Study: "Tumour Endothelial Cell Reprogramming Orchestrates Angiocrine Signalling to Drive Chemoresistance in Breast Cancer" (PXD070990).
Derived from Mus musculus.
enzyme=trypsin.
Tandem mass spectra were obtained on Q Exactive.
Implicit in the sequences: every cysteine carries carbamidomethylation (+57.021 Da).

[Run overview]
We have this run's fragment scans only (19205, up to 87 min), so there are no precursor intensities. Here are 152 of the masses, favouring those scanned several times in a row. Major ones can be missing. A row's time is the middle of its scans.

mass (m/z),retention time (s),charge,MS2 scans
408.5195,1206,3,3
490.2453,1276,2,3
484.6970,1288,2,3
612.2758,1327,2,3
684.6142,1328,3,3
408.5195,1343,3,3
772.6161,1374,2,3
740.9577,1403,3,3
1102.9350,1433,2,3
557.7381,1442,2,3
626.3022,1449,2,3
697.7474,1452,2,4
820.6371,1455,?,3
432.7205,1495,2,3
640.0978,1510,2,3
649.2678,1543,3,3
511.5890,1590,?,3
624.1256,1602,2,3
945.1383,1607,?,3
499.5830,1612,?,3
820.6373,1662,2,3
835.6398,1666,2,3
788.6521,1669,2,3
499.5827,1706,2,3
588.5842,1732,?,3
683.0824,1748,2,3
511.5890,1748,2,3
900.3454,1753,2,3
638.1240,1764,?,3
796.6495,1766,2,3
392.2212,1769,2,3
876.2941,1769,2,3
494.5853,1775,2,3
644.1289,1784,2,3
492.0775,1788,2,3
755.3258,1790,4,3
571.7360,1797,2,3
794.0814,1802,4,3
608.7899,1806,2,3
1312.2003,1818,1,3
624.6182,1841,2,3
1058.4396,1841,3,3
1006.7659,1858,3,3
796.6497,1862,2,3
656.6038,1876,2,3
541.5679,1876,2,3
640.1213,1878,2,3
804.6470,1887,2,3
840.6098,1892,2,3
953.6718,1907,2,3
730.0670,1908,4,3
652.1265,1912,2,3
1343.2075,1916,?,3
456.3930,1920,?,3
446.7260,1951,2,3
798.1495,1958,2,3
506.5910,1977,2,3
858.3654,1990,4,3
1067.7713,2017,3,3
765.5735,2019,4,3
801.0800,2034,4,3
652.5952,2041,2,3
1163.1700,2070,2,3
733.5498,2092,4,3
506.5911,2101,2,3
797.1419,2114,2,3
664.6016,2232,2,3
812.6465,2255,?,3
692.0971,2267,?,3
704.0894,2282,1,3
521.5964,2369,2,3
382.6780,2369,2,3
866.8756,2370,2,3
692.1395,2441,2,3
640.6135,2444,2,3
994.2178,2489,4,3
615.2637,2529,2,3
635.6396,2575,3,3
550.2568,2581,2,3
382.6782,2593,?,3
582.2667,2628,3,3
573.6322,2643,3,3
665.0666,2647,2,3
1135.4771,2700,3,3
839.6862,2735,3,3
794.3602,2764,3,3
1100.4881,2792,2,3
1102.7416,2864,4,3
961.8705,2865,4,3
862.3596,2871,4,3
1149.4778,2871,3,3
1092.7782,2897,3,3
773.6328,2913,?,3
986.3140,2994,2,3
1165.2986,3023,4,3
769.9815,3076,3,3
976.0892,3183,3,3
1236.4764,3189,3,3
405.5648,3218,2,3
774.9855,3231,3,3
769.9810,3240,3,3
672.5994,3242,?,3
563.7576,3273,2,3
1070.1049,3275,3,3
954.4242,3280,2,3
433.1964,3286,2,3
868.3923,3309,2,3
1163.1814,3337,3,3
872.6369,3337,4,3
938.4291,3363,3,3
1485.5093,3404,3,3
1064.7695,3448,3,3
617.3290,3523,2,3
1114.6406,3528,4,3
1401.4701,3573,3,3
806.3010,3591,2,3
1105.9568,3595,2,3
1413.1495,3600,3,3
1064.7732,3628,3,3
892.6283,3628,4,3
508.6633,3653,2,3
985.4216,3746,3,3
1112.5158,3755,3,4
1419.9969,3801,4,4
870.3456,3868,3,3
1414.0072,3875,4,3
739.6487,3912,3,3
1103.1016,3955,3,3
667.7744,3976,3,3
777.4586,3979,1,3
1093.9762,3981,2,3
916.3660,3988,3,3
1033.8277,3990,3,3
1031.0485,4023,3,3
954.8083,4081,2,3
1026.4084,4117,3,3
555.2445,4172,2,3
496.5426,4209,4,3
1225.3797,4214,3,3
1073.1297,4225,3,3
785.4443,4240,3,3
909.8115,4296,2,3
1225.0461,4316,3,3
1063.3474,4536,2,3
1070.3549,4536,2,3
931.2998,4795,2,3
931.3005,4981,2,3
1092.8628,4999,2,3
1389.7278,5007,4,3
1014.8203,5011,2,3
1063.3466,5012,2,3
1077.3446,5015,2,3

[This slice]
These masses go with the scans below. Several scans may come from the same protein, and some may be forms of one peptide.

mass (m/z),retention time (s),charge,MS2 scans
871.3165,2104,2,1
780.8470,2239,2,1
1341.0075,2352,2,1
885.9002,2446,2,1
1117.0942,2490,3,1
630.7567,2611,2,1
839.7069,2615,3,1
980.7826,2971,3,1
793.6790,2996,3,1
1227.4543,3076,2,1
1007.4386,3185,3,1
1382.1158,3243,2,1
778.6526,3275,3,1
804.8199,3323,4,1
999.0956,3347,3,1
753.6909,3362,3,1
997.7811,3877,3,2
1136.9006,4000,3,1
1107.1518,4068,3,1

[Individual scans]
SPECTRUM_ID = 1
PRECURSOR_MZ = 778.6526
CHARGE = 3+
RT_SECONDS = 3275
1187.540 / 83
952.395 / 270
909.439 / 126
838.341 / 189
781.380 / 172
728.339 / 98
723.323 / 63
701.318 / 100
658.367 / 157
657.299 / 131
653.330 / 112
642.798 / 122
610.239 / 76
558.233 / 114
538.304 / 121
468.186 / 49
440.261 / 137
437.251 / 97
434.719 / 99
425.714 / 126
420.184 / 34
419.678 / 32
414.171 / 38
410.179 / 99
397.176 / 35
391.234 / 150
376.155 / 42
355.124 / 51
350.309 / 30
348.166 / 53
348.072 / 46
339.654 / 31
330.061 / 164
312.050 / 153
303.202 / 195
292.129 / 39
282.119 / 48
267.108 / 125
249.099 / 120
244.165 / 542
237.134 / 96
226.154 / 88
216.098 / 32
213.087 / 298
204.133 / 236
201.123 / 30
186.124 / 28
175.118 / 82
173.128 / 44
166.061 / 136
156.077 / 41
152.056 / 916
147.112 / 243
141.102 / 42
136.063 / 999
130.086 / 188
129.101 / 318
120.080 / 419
Peptide: GSHQMS[Phospho]LDNPDYQQDFFPK
Assignment confidence: very strong, 99%
Peaks accounted for:
- Imm-F, 120.08
- y(1)-H2O, 129.10
- y(1)-NH3, 130.09
- y(1), 147.11
- y(2)-H2O, 226.15
- y(2), 244.17
- b(3), 282.12
- y(3), 391.23
- b(4), 410.18
- b(8)-H3PO4++, 419.68
- internal-YQQ, 420.18
- y(4), 538.30
- b(6)-H3PO4, 610.24
- y(10)++, 642.80
- y(5), 653.33
- b(7)-H3PO4, 723.32
- y(6), 781.38
- b(8)-H3PO4, 838.34
- y(7), 909.44
- b(9)-H3PO4, 952.40
- y(9), 1187.54

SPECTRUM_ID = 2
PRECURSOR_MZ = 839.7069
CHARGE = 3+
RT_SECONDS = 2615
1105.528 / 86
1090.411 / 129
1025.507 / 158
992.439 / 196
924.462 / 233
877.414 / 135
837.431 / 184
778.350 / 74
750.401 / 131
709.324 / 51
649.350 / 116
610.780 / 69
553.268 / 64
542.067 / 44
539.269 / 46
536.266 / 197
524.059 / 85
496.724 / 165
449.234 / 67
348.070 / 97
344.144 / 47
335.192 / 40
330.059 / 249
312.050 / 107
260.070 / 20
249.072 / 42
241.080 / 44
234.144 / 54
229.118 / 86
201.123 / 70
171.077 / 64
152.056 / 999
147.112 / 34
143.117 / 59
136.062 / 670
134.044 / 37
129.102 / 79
Peptide: GLQDHSAS[Phospho]VDLDSSTSSTLSNTSK
Assignment confidence: strong, 90%
Other possibilities: GLQDHS[Phospho]ASVDLDSSTSSTLSNTSK [very weak, 10%]
Same sequence; the site is what is uncertain.
Fragments explained for the leading candidate:
- y(1)-H2O, 129.10
- a(2), 143.12
- y(1), 147.11
- internal-LS, 201.12
- internal-DL, 229.12
- y(2), 234.14
- y(3), 335.19
- internal-DLD, 344.14
- y(4), 449.23
- b(10)-H3PO4++, 496.72
- y(5), 536.27
- b(11)-H3PO4++, 553.27
- b(12)-H3PO4++, 610.78
- y(6), 649.35
- b(7), 709.32
- y(7), 750.40
- b(8)-H3PO4, 778.35
- y(8), 837.43
- b(9)-H3PO4, 877.41
- y(9), 924.46
- b(10)-H3PO4, 992.44
- y(10), 1025.51
- b(10), 1090.41
- b(11)-H3PO4, 1105.53

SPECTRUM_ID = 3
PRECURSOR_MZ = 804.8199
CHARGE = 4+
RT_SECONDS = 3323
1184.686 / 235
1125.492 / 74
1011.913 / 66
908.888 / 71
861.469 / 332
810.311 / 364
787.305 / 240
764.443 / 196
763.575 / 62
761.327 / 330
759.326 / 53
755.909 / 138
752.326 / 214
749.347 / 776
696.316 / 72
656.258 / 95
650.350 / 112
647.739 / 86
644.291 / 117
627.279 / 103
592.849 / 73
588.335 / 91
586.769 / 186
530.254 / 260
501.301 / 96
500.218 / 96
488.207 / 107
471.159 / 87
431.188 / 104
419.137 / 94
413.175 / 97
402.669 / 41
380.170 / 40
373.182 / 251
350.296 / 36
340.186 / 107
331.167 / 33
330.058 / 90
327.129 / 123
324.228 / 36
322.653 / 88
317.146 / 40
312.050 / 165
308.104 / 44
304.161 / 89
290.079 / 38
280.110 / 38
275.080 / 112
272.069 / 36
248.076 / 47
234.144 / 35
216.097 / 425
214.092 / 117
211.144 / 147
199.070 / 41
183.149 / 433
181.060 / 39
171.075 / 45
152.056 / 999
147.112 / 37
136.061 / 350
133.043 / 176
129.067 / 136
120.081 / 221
Peptide: no confident match

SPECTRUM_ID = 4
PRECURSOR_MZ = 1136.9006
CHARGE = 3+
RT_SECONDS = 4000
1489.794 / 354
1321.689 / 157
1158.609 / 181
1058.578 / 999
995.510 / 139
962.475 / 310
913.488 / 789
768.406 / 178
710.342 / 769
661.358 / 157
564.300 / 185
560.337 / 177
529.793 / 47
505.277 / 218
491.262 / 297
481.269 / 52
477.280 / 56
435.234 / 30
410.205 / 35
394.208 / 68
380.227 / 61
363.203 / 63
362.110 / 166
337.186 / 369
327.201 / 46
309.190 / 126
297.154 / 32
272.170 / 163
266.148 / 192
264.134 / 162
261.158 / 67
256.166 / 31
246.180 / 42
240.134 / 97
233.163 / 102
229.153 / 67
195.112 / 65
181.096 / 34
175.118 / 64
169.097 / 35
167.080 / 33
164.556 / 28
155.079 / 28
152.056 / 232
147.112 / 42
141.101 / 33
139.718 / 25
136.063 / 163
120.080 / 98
Peptide: NQQQGLTGPAPPPAQPPAAPAPPS[Phospho]PPFGFQLPR
Assignment confidence: strong, 90%
Peaks accounted for:
- Imm-F, 120.08
- internal-PA-CO, 141.10
- internal-GP, 155.08
- internal-PA, 169.10
- y(1), 175.12
- internal-PP, 195.11
- internal-PAA, 240.13
- internal-PAP, 266.15
- y(2), 272.17
- internal-PAQ, 297.15
- internal-PPAA, 337.19
- internal-PPS[Phospho], 362.11
- internal-PAPP, 363.20
- internal-PPAQ, 394.21
- y(8)++, 481.27
- internal-PPPAQ, 491.26
- internal-PPAAPA, 505.28
- y(9)++, 529.79
- y(10)-H3PO4++, 564.30
- y(12)-H3PO4++, 661.36
- y(12)++, 710.34
- y(18)-H3PO4++, 913.49
- y(18)++, 962.48
- y(9), 1058.58
- y(23)-H3PO4++, 1158.61
- y(12)-H3PO4, 1321.69
- y(14)-H3PO4, 1489.79

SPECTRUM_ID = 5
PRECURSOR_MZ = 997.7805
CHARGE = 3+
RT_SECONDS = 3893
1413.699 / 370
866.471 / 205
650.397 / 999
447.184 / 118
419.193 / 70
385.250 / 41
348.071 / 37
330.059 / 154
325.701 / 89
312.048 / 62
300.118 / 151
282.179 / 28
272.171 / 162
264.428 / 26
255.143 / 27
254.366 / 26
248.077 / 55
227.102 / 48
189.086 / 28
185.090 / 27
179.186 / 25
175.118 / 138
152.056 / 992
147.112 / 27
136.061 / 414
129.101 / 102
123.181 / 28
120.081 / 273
Peptide: KTS[Phospho]FDQDSDVDIFPSDFTSEPPALPR
Assignment confidence: very weak, 25%
Other possibilities: KTSFDQDS[Phospho]DVDIFPSDFTSEPPALPR [very weak, 20%]; KT[Phospho]SFDQDSDVDIFPSDFTSEPPALPR [very weak, 15%]; another sequence or form [weak, 40%]
Same sequence; the site is what is uncertain.
Fragments explained for the leading candidate:
- Imm-F, 120.08
- y(1), 175.12
- internal-PS, 185.09
- internal-TS, 189.09
- internal-EP, 227.10
- y(2)-NH3, 255.14
- y(2), 272.17
- internal-PAL, 282.18
- internal-PSD, 300.12
- y(6)++, 325.70
- y(3), 385.25
- internal-FPSD, 447.18
- y(6), 650.40
- y(8), 866.47
- y(13), 1413.70

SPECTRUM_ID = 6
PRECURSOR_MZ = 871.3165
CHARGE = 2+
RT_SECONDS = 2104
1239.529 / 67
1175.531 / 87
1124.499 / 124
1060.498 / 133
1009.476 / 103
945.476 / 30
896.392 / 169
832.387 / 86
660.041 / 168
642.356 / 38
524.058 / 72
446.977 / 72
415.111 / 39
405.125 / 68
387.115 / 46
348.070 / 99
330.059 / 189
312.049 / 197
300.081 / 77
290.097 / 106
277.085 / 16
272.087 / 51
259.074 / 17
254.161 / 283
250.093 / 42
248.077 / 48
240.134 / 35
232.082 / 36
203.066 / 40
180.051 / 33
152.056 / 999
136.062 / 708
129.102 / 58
Peptide: RPPPAM[Oxidation]DDLDDDSDS[Phospho]
Assignment confidence: moderate, 70%
Other possibilities: RPPPAM[Oxidation]DDLDDDS[Phospho]DS [very weak, 25%]
Same sequence; the site is what is uncertain.
Fragments explained for the leading candidate:
- y(2)-H3PO4, 203.07
- b(2), 254.16
- y(3)-H3PO4, 290.10
- y(4)-H3PO4, 405.13
- b(8), 896.39
- b(9)-CH4SO, 945.48
- b(9), 1009.48
- b(10)-CH4SO, 1060.50
- b(10), 1124.50
- b(11)-CH4SO, 1175.53
- b(11), 1239.53

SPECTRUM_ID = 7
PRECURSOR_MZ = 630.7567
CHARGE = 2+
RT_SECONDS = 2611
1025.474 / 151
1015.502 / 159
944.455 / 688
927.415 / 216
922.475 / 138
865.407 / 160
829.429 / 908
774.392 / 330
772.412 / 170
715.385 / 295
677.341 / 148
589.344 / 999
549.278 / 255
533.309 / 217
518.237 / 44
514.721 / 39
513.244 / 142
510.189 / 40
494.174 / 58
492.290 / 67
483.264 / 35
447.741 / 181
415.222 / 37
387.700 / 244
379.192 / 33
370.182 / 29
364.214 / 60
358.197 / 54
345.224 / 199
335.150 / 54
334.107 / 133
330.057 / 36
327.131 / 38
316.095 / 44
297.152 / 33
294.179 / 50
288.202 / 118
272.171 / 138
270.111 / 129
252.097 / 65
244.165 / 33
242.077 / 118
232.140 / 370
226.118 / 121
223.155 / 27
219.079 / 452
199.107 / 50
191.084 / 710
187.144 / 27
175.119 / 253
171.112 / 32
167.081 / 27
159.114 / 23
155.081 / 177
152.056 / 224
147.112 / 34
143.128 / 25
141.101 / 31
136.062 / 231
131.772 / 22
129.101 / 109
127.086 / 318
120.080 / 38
Peptide: M[Oxidation]ADGGGS[Phospho]PFLGR
Assignment confidence: very strong, 99%
Peaks accounted for:
- Imm-F, 120.08
- b(2)-CH4SO, 155.08
- internal-LG, 171.11
- y(1), 175.12
- a(2), 191.08
- b(2), 219.08
- y(2), 232.14
- b(3)-H2O, 316.10
- b(4)-CH4SO, 327.13
- b(3), 334.11
- y(3), 345.22
- y(7)-H3PO4++, 358.20
- y(9)-H3PO4++, 415.22
- y(4), 492.29
- y(5), 589.34
- y(7)-H3PO4, 715.39
- y(8)-H3PO4, 772.41
- y(9)-H3PO4, 829.43
- y(9), 927.42
- y(10)-H3PO4, 944.46
- y(11)-H3PO4, 1015.50

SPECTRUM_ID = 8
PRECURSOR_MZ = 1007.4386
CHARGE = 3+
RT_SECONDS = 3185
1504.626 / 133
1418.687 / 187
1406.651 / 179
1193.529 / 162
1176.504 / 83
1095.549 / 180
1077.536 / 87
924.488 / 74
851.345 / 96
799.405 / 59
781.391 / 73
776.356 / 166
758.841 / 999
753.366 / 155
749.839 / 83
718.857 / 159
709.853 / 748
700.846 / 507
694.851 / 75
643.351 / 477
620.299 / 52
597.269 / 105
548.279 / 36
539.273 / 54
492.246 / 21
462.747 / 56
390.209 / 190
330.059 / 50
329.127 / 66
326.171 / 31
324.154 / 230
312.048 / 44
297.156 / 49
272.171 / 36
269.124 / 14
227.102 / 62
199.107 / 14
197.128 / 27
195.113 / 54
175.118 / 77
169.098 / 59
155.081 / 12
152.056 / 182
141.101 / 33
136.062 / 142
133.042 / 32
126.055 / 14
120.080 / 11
Peptide: ANTLS[Phospho]HFPVECPAPPEPAQSS[Phospho]PGVSQR
Assignment confidence: weak, 45%
Other possibilities: ANT[Phospho]LSHFPVECPAPPEPAQSS[Phospho]PGVSQR [very weak, 25%]; ANTLS[Phospho]HFPVECPAPPEPAQS[Phospho]SPGVSQR [very weak, 10%]; ANT[Phospho]LSHFPVECPAPPEPAQS[Phospho]SPGVSQR [very weak, 5%]
Same sequence; the site is what is uncertain.
Fragments explained for the leading candidate:
- Imm-F, 120.08
- Imm-C(cam), 133.04
- internal-PA-CO, 141.10
- internal-PG, 155.08
- internal-PA, 169.10
- y(1), 175.12
- internal-PP, 195.11
- internal-PV, 197.13
- internal-PE-CO, 199.11
- internal-PE, 227.10
- b(3)-H2O, 269.12
- internal-PAQ, 297.16
- internal-PPE, 324.15
- internal-PVE, 326.17
- internal-CPA, 329.13
- y(3), 390.21
- internal-PAPPE, 492.25
- y(11)-H3PO4++, 548.28
- y(11)++, 597.27
- internal-PPEPAQ, 620.30
- y(6), 643.35
- y(14)-H3PO4++, 709.85
- y(14)-H2O++, 749.84
- b(7)-H3PO4, 753.37
- y(14)++, 758.84
- y(8)-H3PO4, 799.41
- b(7), 851.35
- y(11)-H3PO4, 1095.55
- b(10), 1176.50
- y(11), 1193.53
- b(13)-H3PO4, 1406.65
- b(13), 1504.63

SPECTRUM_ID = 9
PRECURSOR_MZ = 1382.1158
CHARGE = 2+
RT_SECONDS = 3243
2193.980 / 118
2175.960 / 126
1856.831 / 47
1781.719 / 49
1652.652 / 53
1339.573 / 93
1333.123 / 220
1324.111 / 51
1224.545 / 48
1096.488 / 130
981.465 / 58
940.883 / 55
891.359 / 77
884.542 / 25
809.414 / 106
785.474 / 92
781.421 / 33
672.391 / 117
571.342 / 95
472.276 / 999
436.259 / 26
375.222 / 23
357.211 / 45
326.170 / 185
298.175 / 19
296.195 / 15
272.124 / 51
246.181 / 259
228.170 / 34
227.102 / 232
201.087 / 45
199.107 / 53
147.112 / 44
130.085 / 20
Peptide: AEALSSLHGDDQDS[Phospho]EDEVLTVPEVK
Assignment confidence: very strong, 99%
Peaks accounted for:
- y(1)-NH3, 130.09
- y(1), 147.11
- internal-PE-CO, 199.11
- b(2), 201.09
- internal-PE, 227.10
- y(2)-H2O, 228.17
- y(2), 246.18
- b(3), 272.12
- internal-TVP, 298.18
- internal-VPE, 326.17
- y(3)-H2O, 357.21
- y(3), 375.22
- y(4), 472.28
- y(5), 571.34
- y(6), 672.39
- a(8), 781.42
- y(7), 785.47
- b(8), 809.41
- y(8), 884.54
- b(17)-H3PO4++, 891.36
- b(18)-H3PO4++, 940.88
- b(10), 981.47
- b(11), 1096.49
- b(12), 1224.55
- prec-H3PO4++, 1333.12
- b(13), 1339.57
- b(16)-H3PO4, 1652.65
- b(17)-H3PO4, 1781.72
- y(17)-H3PO4, 1856.83
- b(21)-H3PO4, 2193.98

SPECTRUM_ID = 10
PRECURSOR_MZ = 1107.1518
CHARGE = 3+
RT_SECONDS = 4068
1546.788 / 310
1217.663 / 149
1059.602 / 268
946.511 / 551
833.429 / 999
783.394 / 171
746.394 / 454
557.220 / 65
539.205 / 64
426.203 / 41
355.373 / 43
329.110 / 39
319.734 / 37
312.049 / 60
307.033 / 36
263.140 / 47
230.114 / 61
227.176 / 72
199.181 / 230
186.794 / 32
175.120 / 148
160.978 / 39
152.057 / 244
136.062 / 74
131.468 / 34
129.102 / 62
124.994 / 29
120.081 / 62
Peptide: LLGS[Phospho]SDDLSSDS[Phospho]EGHIAEESALLSPQQAFR
Assignment confidence: very weak, 15%
Other possibilities: LLGS[Phospho]SDDLSS[Phospho]DSEGHIAEESALLSPQQAFR [very weak, 15%]; LLGSS[Phospho]DDLSSDS[Phospho]EGHIAEESALLSPQQAFR [very weak, 10%]; LLGSS[Phospho]DDLSS[Phospho]DSEGHIAEESALLSPQQAFR [very weak, 10%]; another sequence or form [weak, 50%]
Same sequence; the site is what is uncertain.
Fragments explained for the leading candidate:
- Imm-F, 120.08
- y(1), 175.12
- a(2), 199.18
- b(2), 227.18
- y(6), 746.39
- b(8)-H3PO4, 783.39
- y(7), 833.43
- y(8), 946.51
- y(9), 1059.60
- y(11), 1217.66
- y(14), 1546.79

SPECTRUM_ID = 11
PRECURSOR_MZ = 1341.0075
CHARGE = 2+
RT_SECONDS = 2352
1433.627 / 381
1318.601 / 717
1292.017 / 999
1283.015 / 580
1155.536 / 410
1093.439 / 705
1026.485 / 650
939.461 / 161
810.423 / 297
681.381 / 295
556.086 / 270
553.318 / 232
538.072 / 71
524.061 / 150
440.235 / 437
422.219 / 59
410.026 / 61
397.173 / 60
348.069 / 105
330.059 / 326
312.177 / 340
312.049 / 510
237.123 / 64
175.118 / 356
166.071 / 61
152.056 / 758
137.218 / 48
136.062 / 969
Peptide: YTDQS[Phospho]GEEEEDYESEEQLQHR
Assignment confidence: weak, 55%
Other possibilities: YT[Phospho]DQSGEEEEDYESEEQLQHR [weak, 40%]
Same sequence; the site is what is uncertain.
Fragments explained for the leading candidate:
- y(1), 175.12
- a(2), 237.12
- y(2), 312.18
- y(3), 440.24
- y(4), 553.32
- y(5), 681.38
- y(6), 810.42
- y(7), 939.46
- y(8), 1026.49
- y(9), 1155.54
- prec-H3PO4++, 1292.02
- y(10), 1318.60
- y(11), 1433.63

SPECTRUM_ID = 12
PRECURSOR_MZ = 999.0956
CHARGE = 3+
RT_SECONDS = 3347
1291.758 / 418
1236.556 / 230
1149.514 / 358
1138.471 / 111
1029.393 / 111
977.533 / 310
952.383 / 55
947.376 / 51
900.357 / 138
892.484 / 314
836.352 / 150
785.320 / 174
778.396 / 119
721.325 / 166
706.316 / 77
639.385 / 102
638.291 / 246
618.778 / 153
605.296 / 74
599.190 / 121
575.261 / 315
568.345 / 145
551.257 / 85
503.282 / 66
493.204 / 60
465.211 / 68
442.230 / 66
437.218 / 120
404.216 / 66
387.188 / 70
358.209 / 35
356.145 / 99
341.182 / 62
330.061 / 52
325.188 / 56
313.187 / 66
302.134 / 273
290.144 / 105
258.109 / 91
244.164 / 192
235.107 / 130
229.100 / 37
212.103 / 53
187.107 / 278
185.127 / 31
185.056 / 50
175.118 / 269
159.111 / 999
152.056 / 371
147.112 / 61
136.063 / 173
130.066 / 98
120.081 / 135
Peptide: AIQEYIDLS[Phospho]SDTEDVSPNCSSTVQEK
Assignment confidence: weak, 40%
Other possibilities: AIQEYIDLSS[Phospho]DTEDVSPNCSSTVQEK [very weak, 30%]; AIQEYIDLSSDT[Phospho]EDVSPNCSSTVQEK [very weak, 15%]; AIQEY[Phospho]IDLSSDTEDVSPNCSSTVQEK [very weak, 5%]
Same sequence; the site is what is uncertain.
Fragments explained for the leading candidate:
- y(2)-NH3++, 130.07
- y(1), 147.11
- b(2), 185.13
- internal-DVS, 302.13
- b(3), 313.19
- y(3)-NH3, 387.19
- y(3), 404.22
- b(4), 442.23
- y(4), 503.28
- y(10)++, 575.26
- b(5), 605.30
- y(11)++, 618.78
- y(7), 778.40
- y(10), 1149.51
- y(11), 1236.56

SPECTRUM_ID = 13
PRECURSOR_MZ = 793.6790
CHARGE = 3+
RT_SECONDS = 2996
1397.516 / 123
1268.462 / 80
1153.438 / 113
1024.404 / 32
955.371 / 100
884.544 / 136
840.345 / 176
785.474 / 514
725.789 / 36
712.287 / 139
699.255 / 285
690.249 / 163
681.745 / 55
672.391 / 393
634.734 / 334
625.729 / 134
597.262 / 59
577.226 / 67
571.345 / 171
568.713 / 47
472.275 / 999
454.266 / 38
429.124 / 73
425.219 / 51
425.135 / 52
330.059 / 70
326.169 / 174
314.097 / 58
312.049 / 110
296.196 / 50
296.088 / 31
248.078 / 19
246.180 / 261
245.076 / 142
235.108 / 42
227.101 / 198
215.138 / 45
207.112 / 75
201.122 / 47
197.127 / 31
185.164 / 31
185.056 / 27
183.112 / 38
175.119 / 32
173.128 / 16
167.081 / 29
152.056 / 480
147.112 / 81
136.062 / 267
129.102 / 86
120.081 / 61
Relative to scan 9, this peptide measures about 384.20 Da lighter. Shared peaks include that scan's y(1), y(2), y(4), y(5), y(6), y(7) and y(8). Moved by the same mass: scan 9's b(10) to 597.26 (b(6) here), b(11) to 712.29 (b(7) here), b(12) to 840.35 (b(8) here), b(13) to 955.37 (b(9) here).
Peptide: SSLHGDDQDS[Phospho]EDEVLTVPEVK
Assignment confidence: very strong, 99%
Peaks accounted for:
- y(1)-H2O, 129.10
- y(1), 147.11
- internal-SL-CO, 173.13
- internal-SL-H2O, 183.11
- internal-VP, 197.13
- internal-SL, 201.12
- internal-LT, 215.14
- internal-PE, 227.10
- internal-ED, 245.08
- y(2), 246.18
- internal-VPE, 326.17
- y(4)-H2O, 454.27
- y(4), 472.28
- y(5), 571.35
- b(11)-H3PO4++, 577.23
- b(6), 597.26
- b(12)-H3PO4++, 634.73
- y(6), 672.39
- b(13)-H3PO4++, 699.26
- b(7), 712.29
- y(7), 785.47
- b(8), 840.35
- y(8), 884.54
- b(9), 955.37
- b(11)-H3PO4, 1153.44
- b(12)-H3PO4, 1268.46
- b(13)-H3PO4, 1397.52

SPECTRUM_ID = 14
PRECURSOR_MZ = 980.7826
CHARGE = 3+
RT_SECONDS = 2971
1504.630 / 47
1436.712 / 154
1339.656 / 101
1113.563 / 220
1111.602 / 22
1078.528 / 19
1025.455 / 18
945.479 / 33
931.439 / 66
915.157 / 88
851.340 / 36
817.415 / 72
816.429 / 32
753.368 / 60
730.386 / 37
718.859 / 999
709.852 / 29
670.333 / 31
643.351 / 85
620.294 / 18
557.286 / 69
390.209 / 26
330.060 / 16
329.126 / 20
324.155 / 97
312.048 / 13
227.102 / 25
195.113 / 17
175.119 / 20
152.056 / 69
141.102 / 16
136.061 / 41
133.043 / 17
Peptide: ANTLS[Phospho]HFPVECPAPPEPAQSSPGVSQR
Assignment confidence: weak, 60%
Other possibilities: ANT[Phospho]LSHFPVECPAPPEPAQSSPGVSQR [very weak, 25%]
Same sequence; the site is what is uncertain.
Fragments explained for the leading candidate:
- Imm-C(cam), 133.04
- y(1), 175.12
- internal-PP, 195.11
- internal-PE, 227.10
- internal-PPE, 324.16
- internal-CPA, 329.13
- y(3), 390.21
- y(11)++, 557.29
- y(6), 643.35
- y(13)++, 670.33
- y(14)-H2O++, 709.85
- y(14)++, 718.86
- y(7), 730.39
- b(7)-H3PO4, 753.37
- y(8), 817.42
- b(7), 851.34
- y(9), 945.48
- b(10)-H3PO4, 1078.53
- y(11), 1113.56
- y(13), 1339.66
- y(14), 1436.71
- b(13), 1504.63

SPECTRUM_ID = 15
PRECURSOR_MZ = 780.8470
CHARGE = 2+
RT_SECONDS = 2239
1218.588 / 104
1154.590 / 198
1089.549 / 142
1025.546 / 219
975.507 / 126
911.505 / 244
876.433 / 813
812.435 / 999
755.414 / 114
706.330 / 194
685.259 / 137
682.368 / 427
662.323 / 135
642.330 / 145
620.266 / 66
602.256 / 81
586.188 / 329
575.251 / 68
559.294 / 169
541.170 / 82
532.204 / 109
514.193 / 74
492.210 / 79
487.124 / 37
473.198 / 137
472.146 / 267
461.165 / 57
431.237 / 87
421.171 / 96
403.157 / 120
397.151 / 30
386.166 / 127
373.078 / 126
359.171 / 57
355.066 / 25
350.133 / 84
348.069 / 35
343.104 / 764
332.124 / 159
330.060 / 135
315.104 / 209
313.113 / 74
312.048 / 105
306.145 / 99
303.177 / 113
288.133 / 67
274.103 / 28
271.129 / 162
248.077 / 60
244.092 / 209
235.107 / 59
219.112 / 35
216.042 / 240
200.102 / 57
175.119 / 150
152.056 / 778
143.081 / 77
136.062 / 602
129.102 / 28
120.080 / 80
Peptide: VY[Phospho]ENVGLM[Oxidation]QQQR
Assignment confidence: very strong, 99%
Peaks accounted for:
- y(1), 175.12
- Imm-Y(ph), 216.04
- y(2), 303.18
- b(2), 343.10
- y(3), 431.24
- b(3), 472.15
- internal-Y[Phospho]EN, 487.12
- y(4), 559.29
- b(4), 586.19
- y(5)-CH4SO, 642.33
- b(5), 685.26
- y(5), 706.33
- y(6)-CH4SO, 755.41
- y(7)-CH4SO, 812.44
- y(7), 876.43
- y(8)-CH4SO, 911.51
- y(8), 975.51
- y(9)-CH4SO, 1025.55
- y(9), 1089.55
- y(10)-CH4SO, 1154.59
- y(10), 1218.59

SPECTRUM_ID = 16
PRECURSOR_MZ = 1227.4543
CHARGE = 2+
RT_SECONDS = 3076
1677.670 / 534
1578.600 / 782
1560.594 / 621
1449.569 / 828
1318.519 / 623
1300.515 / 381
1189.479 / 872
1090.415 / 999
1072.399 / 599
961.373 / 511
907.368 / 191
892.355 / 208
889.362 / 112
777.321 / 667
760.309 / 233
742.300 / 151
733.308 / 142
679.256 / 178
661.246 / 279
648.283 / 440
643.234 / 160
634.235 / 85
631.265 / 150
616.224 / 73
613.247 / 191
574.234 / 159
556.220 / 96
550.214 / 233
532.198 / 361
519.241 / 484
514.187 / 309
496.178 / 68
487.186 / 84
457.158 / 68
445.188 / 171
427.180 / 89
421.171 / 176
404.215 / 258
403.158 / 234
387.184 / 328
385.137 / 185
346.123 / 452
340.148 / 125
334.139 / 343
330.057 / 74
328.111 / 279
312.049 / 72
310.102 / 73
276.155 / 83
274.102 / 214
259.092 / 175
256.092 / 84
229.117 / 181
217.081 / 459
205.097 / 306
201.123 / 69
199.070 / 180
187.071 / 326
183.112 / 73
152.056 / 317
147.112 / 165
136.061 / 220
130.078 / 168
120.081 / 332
Peptide: FGESEEVEMEVES[Phospho]DEEDQEK
Assignment confidence: very strong, 99%
Peaks accounted for:
- Imm-F, 120.08
- y(1), 147.11
- internal-GE, 187.07
- internal-ES-H2O, 199.07
- internal-EV-CO, 201.12
- b(2), 205.10
- internal-ES, 217.08
- internal-EV, 229.12
- internal-GES-H2O, 256.09
- internal-EE, 259.09
- internal-GES, 274.10
- y(2), 276.16
- internal-ESE-H2O, 328.11
- b(3), 334.14
- internal-ESE, 346.12
- y(3)-NH3, 387.18
- b(4)-H2O, 403.16
- y(3), 404.22
- b(4), 421.17
- y(4), 519.24
- b(5)-H2O, 532.20
- b(5), 550.21
- y(5), 648.28
- b(6)-H2O, 661.25
- b(6), 679.26
- b(7)-H2O, 760.31
- y(6), 777.32
- b(8)-H2O, 889.36
- y(7), 892.36
- b(8), 907.37
- y(8)-H3PO4, 961.37
- y(9)-H3PO4, 1090.42
- y(10)-H3PO4, 1189.48
- y(11)-H3PO4, 1318.52
- y(12)-H3PO4, 1449.57
- y(13)-H3PO4, 1578.60
- y(14)-H3PO4, 1677.67

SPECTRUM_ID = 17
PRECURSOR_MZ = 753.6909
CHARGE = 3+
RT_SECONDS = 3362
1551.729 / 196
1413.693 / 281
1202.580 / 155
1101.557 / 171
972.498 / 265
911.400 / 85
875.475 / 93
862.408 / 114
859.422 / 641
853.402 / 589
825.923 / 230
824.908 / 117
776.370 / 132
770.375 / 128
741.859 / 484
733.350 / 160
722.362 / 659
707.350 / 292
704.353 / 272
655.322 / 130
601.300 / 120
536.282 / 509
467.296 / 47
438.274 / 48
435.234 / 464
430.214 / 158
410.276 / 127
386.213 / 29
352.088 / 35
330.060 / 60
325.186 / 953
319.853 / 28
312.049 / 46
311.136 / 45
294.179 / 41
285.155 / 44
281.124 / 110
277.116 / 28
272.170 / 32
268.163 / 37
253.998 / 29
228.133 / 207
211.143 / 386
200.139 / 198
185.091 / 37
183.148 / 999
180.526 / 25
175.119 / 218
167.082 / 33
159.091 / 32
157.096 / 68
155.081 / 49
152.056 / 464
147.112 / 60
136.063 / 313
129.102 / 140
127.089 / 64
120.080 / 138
Peptide: PINLGPSS[Phospho]PNTEIHWTPYR
Assignment confidence: very strong, 98%
Peaks accounted for:
- internal-GP, 155.08
- internal-PS-CO, 157.10
- Imm-W, 159.09
- internal-PS-H2O, 167.08
- y(1), 175.12
- a(2), 183.15
- internal-PS, 185.09
- internal-IN-CO, 200.14
- b(2), 211.14
- internal-IN, 228.13
- internal-LGP, 268.16
- internal-NLG, 285.16
- b(3), 325.19
- internal-PSS[Phospho], 352.09
- a(4), 410.28
- y(6)++, 430.21
- y(3), 435.23
- b(4), 438.27
- y(4), 536.28
- y(5)-H2O, 704.35
- y(11)++, 707.35
- y(5), 722.36
- y(12)-H3PO4++, 741.86
- y(6), 859.42
- y(15)++, 911.40
- y(7), 972.50
- y(8), 1101.56
- y(9), 1202.58
- y(11), 1413.69

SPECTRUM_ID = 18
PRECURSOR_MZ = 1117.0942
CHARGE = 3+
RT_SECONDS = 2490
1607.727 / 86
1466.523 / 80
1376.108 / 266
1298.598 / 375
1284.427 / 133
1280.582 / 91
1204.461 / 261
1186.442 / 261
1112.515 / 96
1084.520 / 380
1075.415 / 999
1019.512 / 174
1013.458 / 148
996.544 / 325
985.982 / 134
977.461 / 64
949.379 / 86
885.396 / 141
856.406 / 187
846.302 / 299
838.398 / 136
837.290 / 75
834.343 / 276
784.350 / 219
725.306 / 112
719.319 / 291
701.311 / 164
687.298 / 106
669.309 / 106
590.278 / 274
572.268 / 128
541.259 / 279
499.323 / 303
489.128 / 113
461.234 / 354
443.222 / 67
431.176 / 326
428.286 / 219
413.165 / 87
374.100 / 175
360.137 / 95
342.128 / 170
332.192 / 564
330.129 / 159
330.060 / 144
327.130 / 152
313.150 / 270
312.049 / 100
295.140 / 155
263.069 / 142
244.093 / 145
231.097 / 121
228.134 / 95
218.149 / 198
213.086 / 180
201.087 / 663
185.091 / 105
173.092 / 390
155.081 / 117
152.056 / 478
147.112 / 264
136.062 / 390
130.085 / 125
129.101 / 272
Peptide: AEETPSQLDQDTQVQDM[Oxidation]DEGS[Phospho]DDEEEGQK
Assignment confidence: very strong, 99%
Peaks accounted for:
- y(1)-H2O, 129.10
- y(1)-NH3, 130.09
- y(1), 147.11
- a(2), 173.09
- internal-PS, 185.09
- b(2), 201.09
- internal-ET-H2O, 213.09
- internal-QV, 228.13
- internal-ET, 231.10
- internal-DQ, 244.09
- internal-DM[Oxidation], 263.07
- internal-PSQ-H2O, 295.14
- internal-PSQ, 313.15
- b(3), 330.13
- y(3), 332.19
- internal-EET-H2O, 342.13
- internal-EET, 360.14
- b(4)-H2O, 413.17
- b(4), 431.18
- y(4)-H2O, 443.22
- y(4), 461.23
- internal-PSQLD, 541.26
- y(5)-H2O, 572.27
- y(5), 590.28
- y(6)-H2O, 701.31
- y(6), 719.32
- b(7)-H2O, 725.31
- y(7), 834.34
- b(8)-H2O, 838.40
- b(8), 856.41
- y(8), 949.38
- y(10)-H3PO4, 1075.42
- y(11)-H3PO4, 1204.46
- y(11)-H2O, 1284.43
- y(13)-H3PO4, 1466.52

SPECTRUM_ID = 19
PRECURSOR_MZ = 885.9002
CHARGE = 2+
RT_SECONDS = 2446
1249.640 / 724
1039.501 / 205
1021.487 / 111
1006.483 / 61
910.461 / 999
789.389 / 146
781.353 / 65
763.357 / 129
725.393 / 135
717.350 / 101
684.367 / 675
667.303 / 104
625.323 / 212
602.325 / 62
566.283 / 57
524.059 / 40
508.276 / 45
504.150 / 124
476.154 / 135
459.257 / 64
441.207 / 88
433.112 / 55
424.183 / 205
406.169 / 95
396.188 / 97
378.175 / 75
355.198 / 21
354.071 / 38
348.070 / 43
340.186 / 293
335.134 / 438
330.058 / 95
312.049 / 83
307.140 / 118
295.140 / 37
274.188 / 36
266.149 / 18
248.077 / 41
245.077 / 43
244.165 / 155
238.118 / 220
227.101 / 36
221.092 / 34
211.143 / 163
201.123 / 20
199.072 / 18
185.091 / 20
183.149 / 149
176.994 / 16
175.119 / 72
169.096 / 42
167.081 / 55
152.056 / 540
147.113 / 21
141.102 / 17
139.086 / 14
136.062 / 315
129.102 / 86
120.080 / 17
Peptide: EGS[Phospho]PAPLEPEPGASQPK
Assignment confidence: very strong, 99%
Peaks accounted for:
- y(1)-H2O, 129.10
- internal-PA-CO, 141.10
- y(1), 147.11
- internal-PA, 169.10
- internal-PL-CO, 183.15
- internal-PL, 211.14
- internal-EP, 227.10
- y(2), 244.17
- internal-PAP, 266.15
- internal-PLE, 340.19
- b(3), 354.07
- y(3)-NH3, 355.20
- b(5)-H3PO4, 424.18
- b(4)-H2O, 433.11
- internal-PGASQ, 441.21
- y(4), 459.26
- b(5)-H2O, 504.15
- internal-PAPLE, 508.28
- internal-PLEPE, 566.28
- y(12)++, 625.32
- y(7), 684.37
- b(8)-H3PO4, 763.36
- y(9), 910.46
- y(10)-H2O, 1021.49
- y(10), 1039.50
- y(12), 1249.64

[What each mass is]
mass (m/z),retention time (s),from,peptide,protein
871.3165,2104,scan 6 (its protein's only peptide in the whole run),RPPPAM[Oxidation]DDLDDDSDS[Phospho] (site uncertain),Ptges3l (rests on one peptide)
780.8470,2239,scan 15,VY[Phospho]ENVGLM[Oxidation]QQQR,Ptpn11
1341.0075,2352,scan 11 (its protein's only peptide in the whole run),YTDQS[Phospho]GEEEEDYESEEQLQHR (site uncertain),Coq9 (rests on one peptide)
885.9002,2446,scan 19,EGS[Phospho]PAPLEPEPGASQPK,Foxk2
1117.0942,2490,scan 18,AEETPSQLDQDTQVQDM[Oxidation]DEGS[Phospho]DDEEEGQK,Sf3a1
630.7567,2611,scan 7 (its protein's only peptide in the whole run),M[Oxidation]ADGGGS[Phospho]PFLGR,Sorbs3 (rests on one peptide)
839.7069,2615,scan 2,GLQDHSAS[Phospho]VDLDSSTSSTLSNTSK (site uncertain),Tbc1d1
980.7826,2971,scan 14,ANTLS[Phospho]HFPVECPAPPEPAQSSPGVSQR (site uncertain),Tbc1d1
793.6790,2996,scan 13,SSLHGDDQDS[Phospho]EDEVLTVPEVK,Igf2r
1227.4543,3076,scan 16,FGESEEVEMEVES[Phospho]DEEDQEK,Sf3a1
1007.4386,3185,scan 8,ANTLS[Phospho]HFPVECPAPPEPAQSS[Phospho]PGVSQR (site uncertain),Tbc1d1
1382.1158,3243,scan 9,AEALSSLHGDDQDS[Phospho]EDEVLTVPEVK,Igf2r
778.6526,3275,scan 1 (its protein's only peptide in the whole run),GSHQMS[Phospho]LDNPDYQQDFFPK,Egfr (rests on one peptide)
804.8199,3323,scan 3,unknown,-
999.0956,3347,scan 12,AIQEYIDLS[Phospho]SDTEDVSPNCSSTVQEK (site uncertain),Smarcad1
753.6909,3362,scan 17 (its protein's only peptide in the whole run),PINLGPSS[Phospho]PNTEIHWTPYR,Sorbs3 (rests on one peptide)
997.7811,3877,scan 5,KTS[Phospho]FDQDSDVDIFPSDFTSEPPALPR (only a guess),"Top2b, if the peptide is right"
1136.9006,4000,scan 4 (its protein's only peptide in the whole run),NQQQGLTGPAPPPAQPPAAPAPPS[Phospho]PPFGFQLPR,Zfp36l2 (rests on one peptide)
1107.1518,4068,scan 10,LLGS[Phospho]SDDLSSDS[Phospho]EGHIAEESALLSPQQAFR (only a guess),"Tbc1d1, if the peptide is right"

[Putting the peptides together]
- Scans 2, 8 and 14: 2 peptides of TBC1 domain family member 1 (Tbc1d1, Q60949). These scans cover residues 514-537 and 588-614 of its 1255 residues. Scan 10 may belong here too.
- Scans 7 and 17: 2 peptides of Vinexin (Sorbs3, Q9R1Z8). These scans cover residues 406-417 and 662-680 of its 733 residues.
- Scans 9 and 13: 2 peptides of Cation-independent mannose-6-phosphate receptor (Igf2r, Q07113). These scans cover residues 2388-2412 of its 2483 residues.
- Scans 16 and 18: 2 peptides of Splicing factor 3A subunit 1 (Sf3a1, Q8K4Z5). These scans cover residues 317-365 of its 791 residues.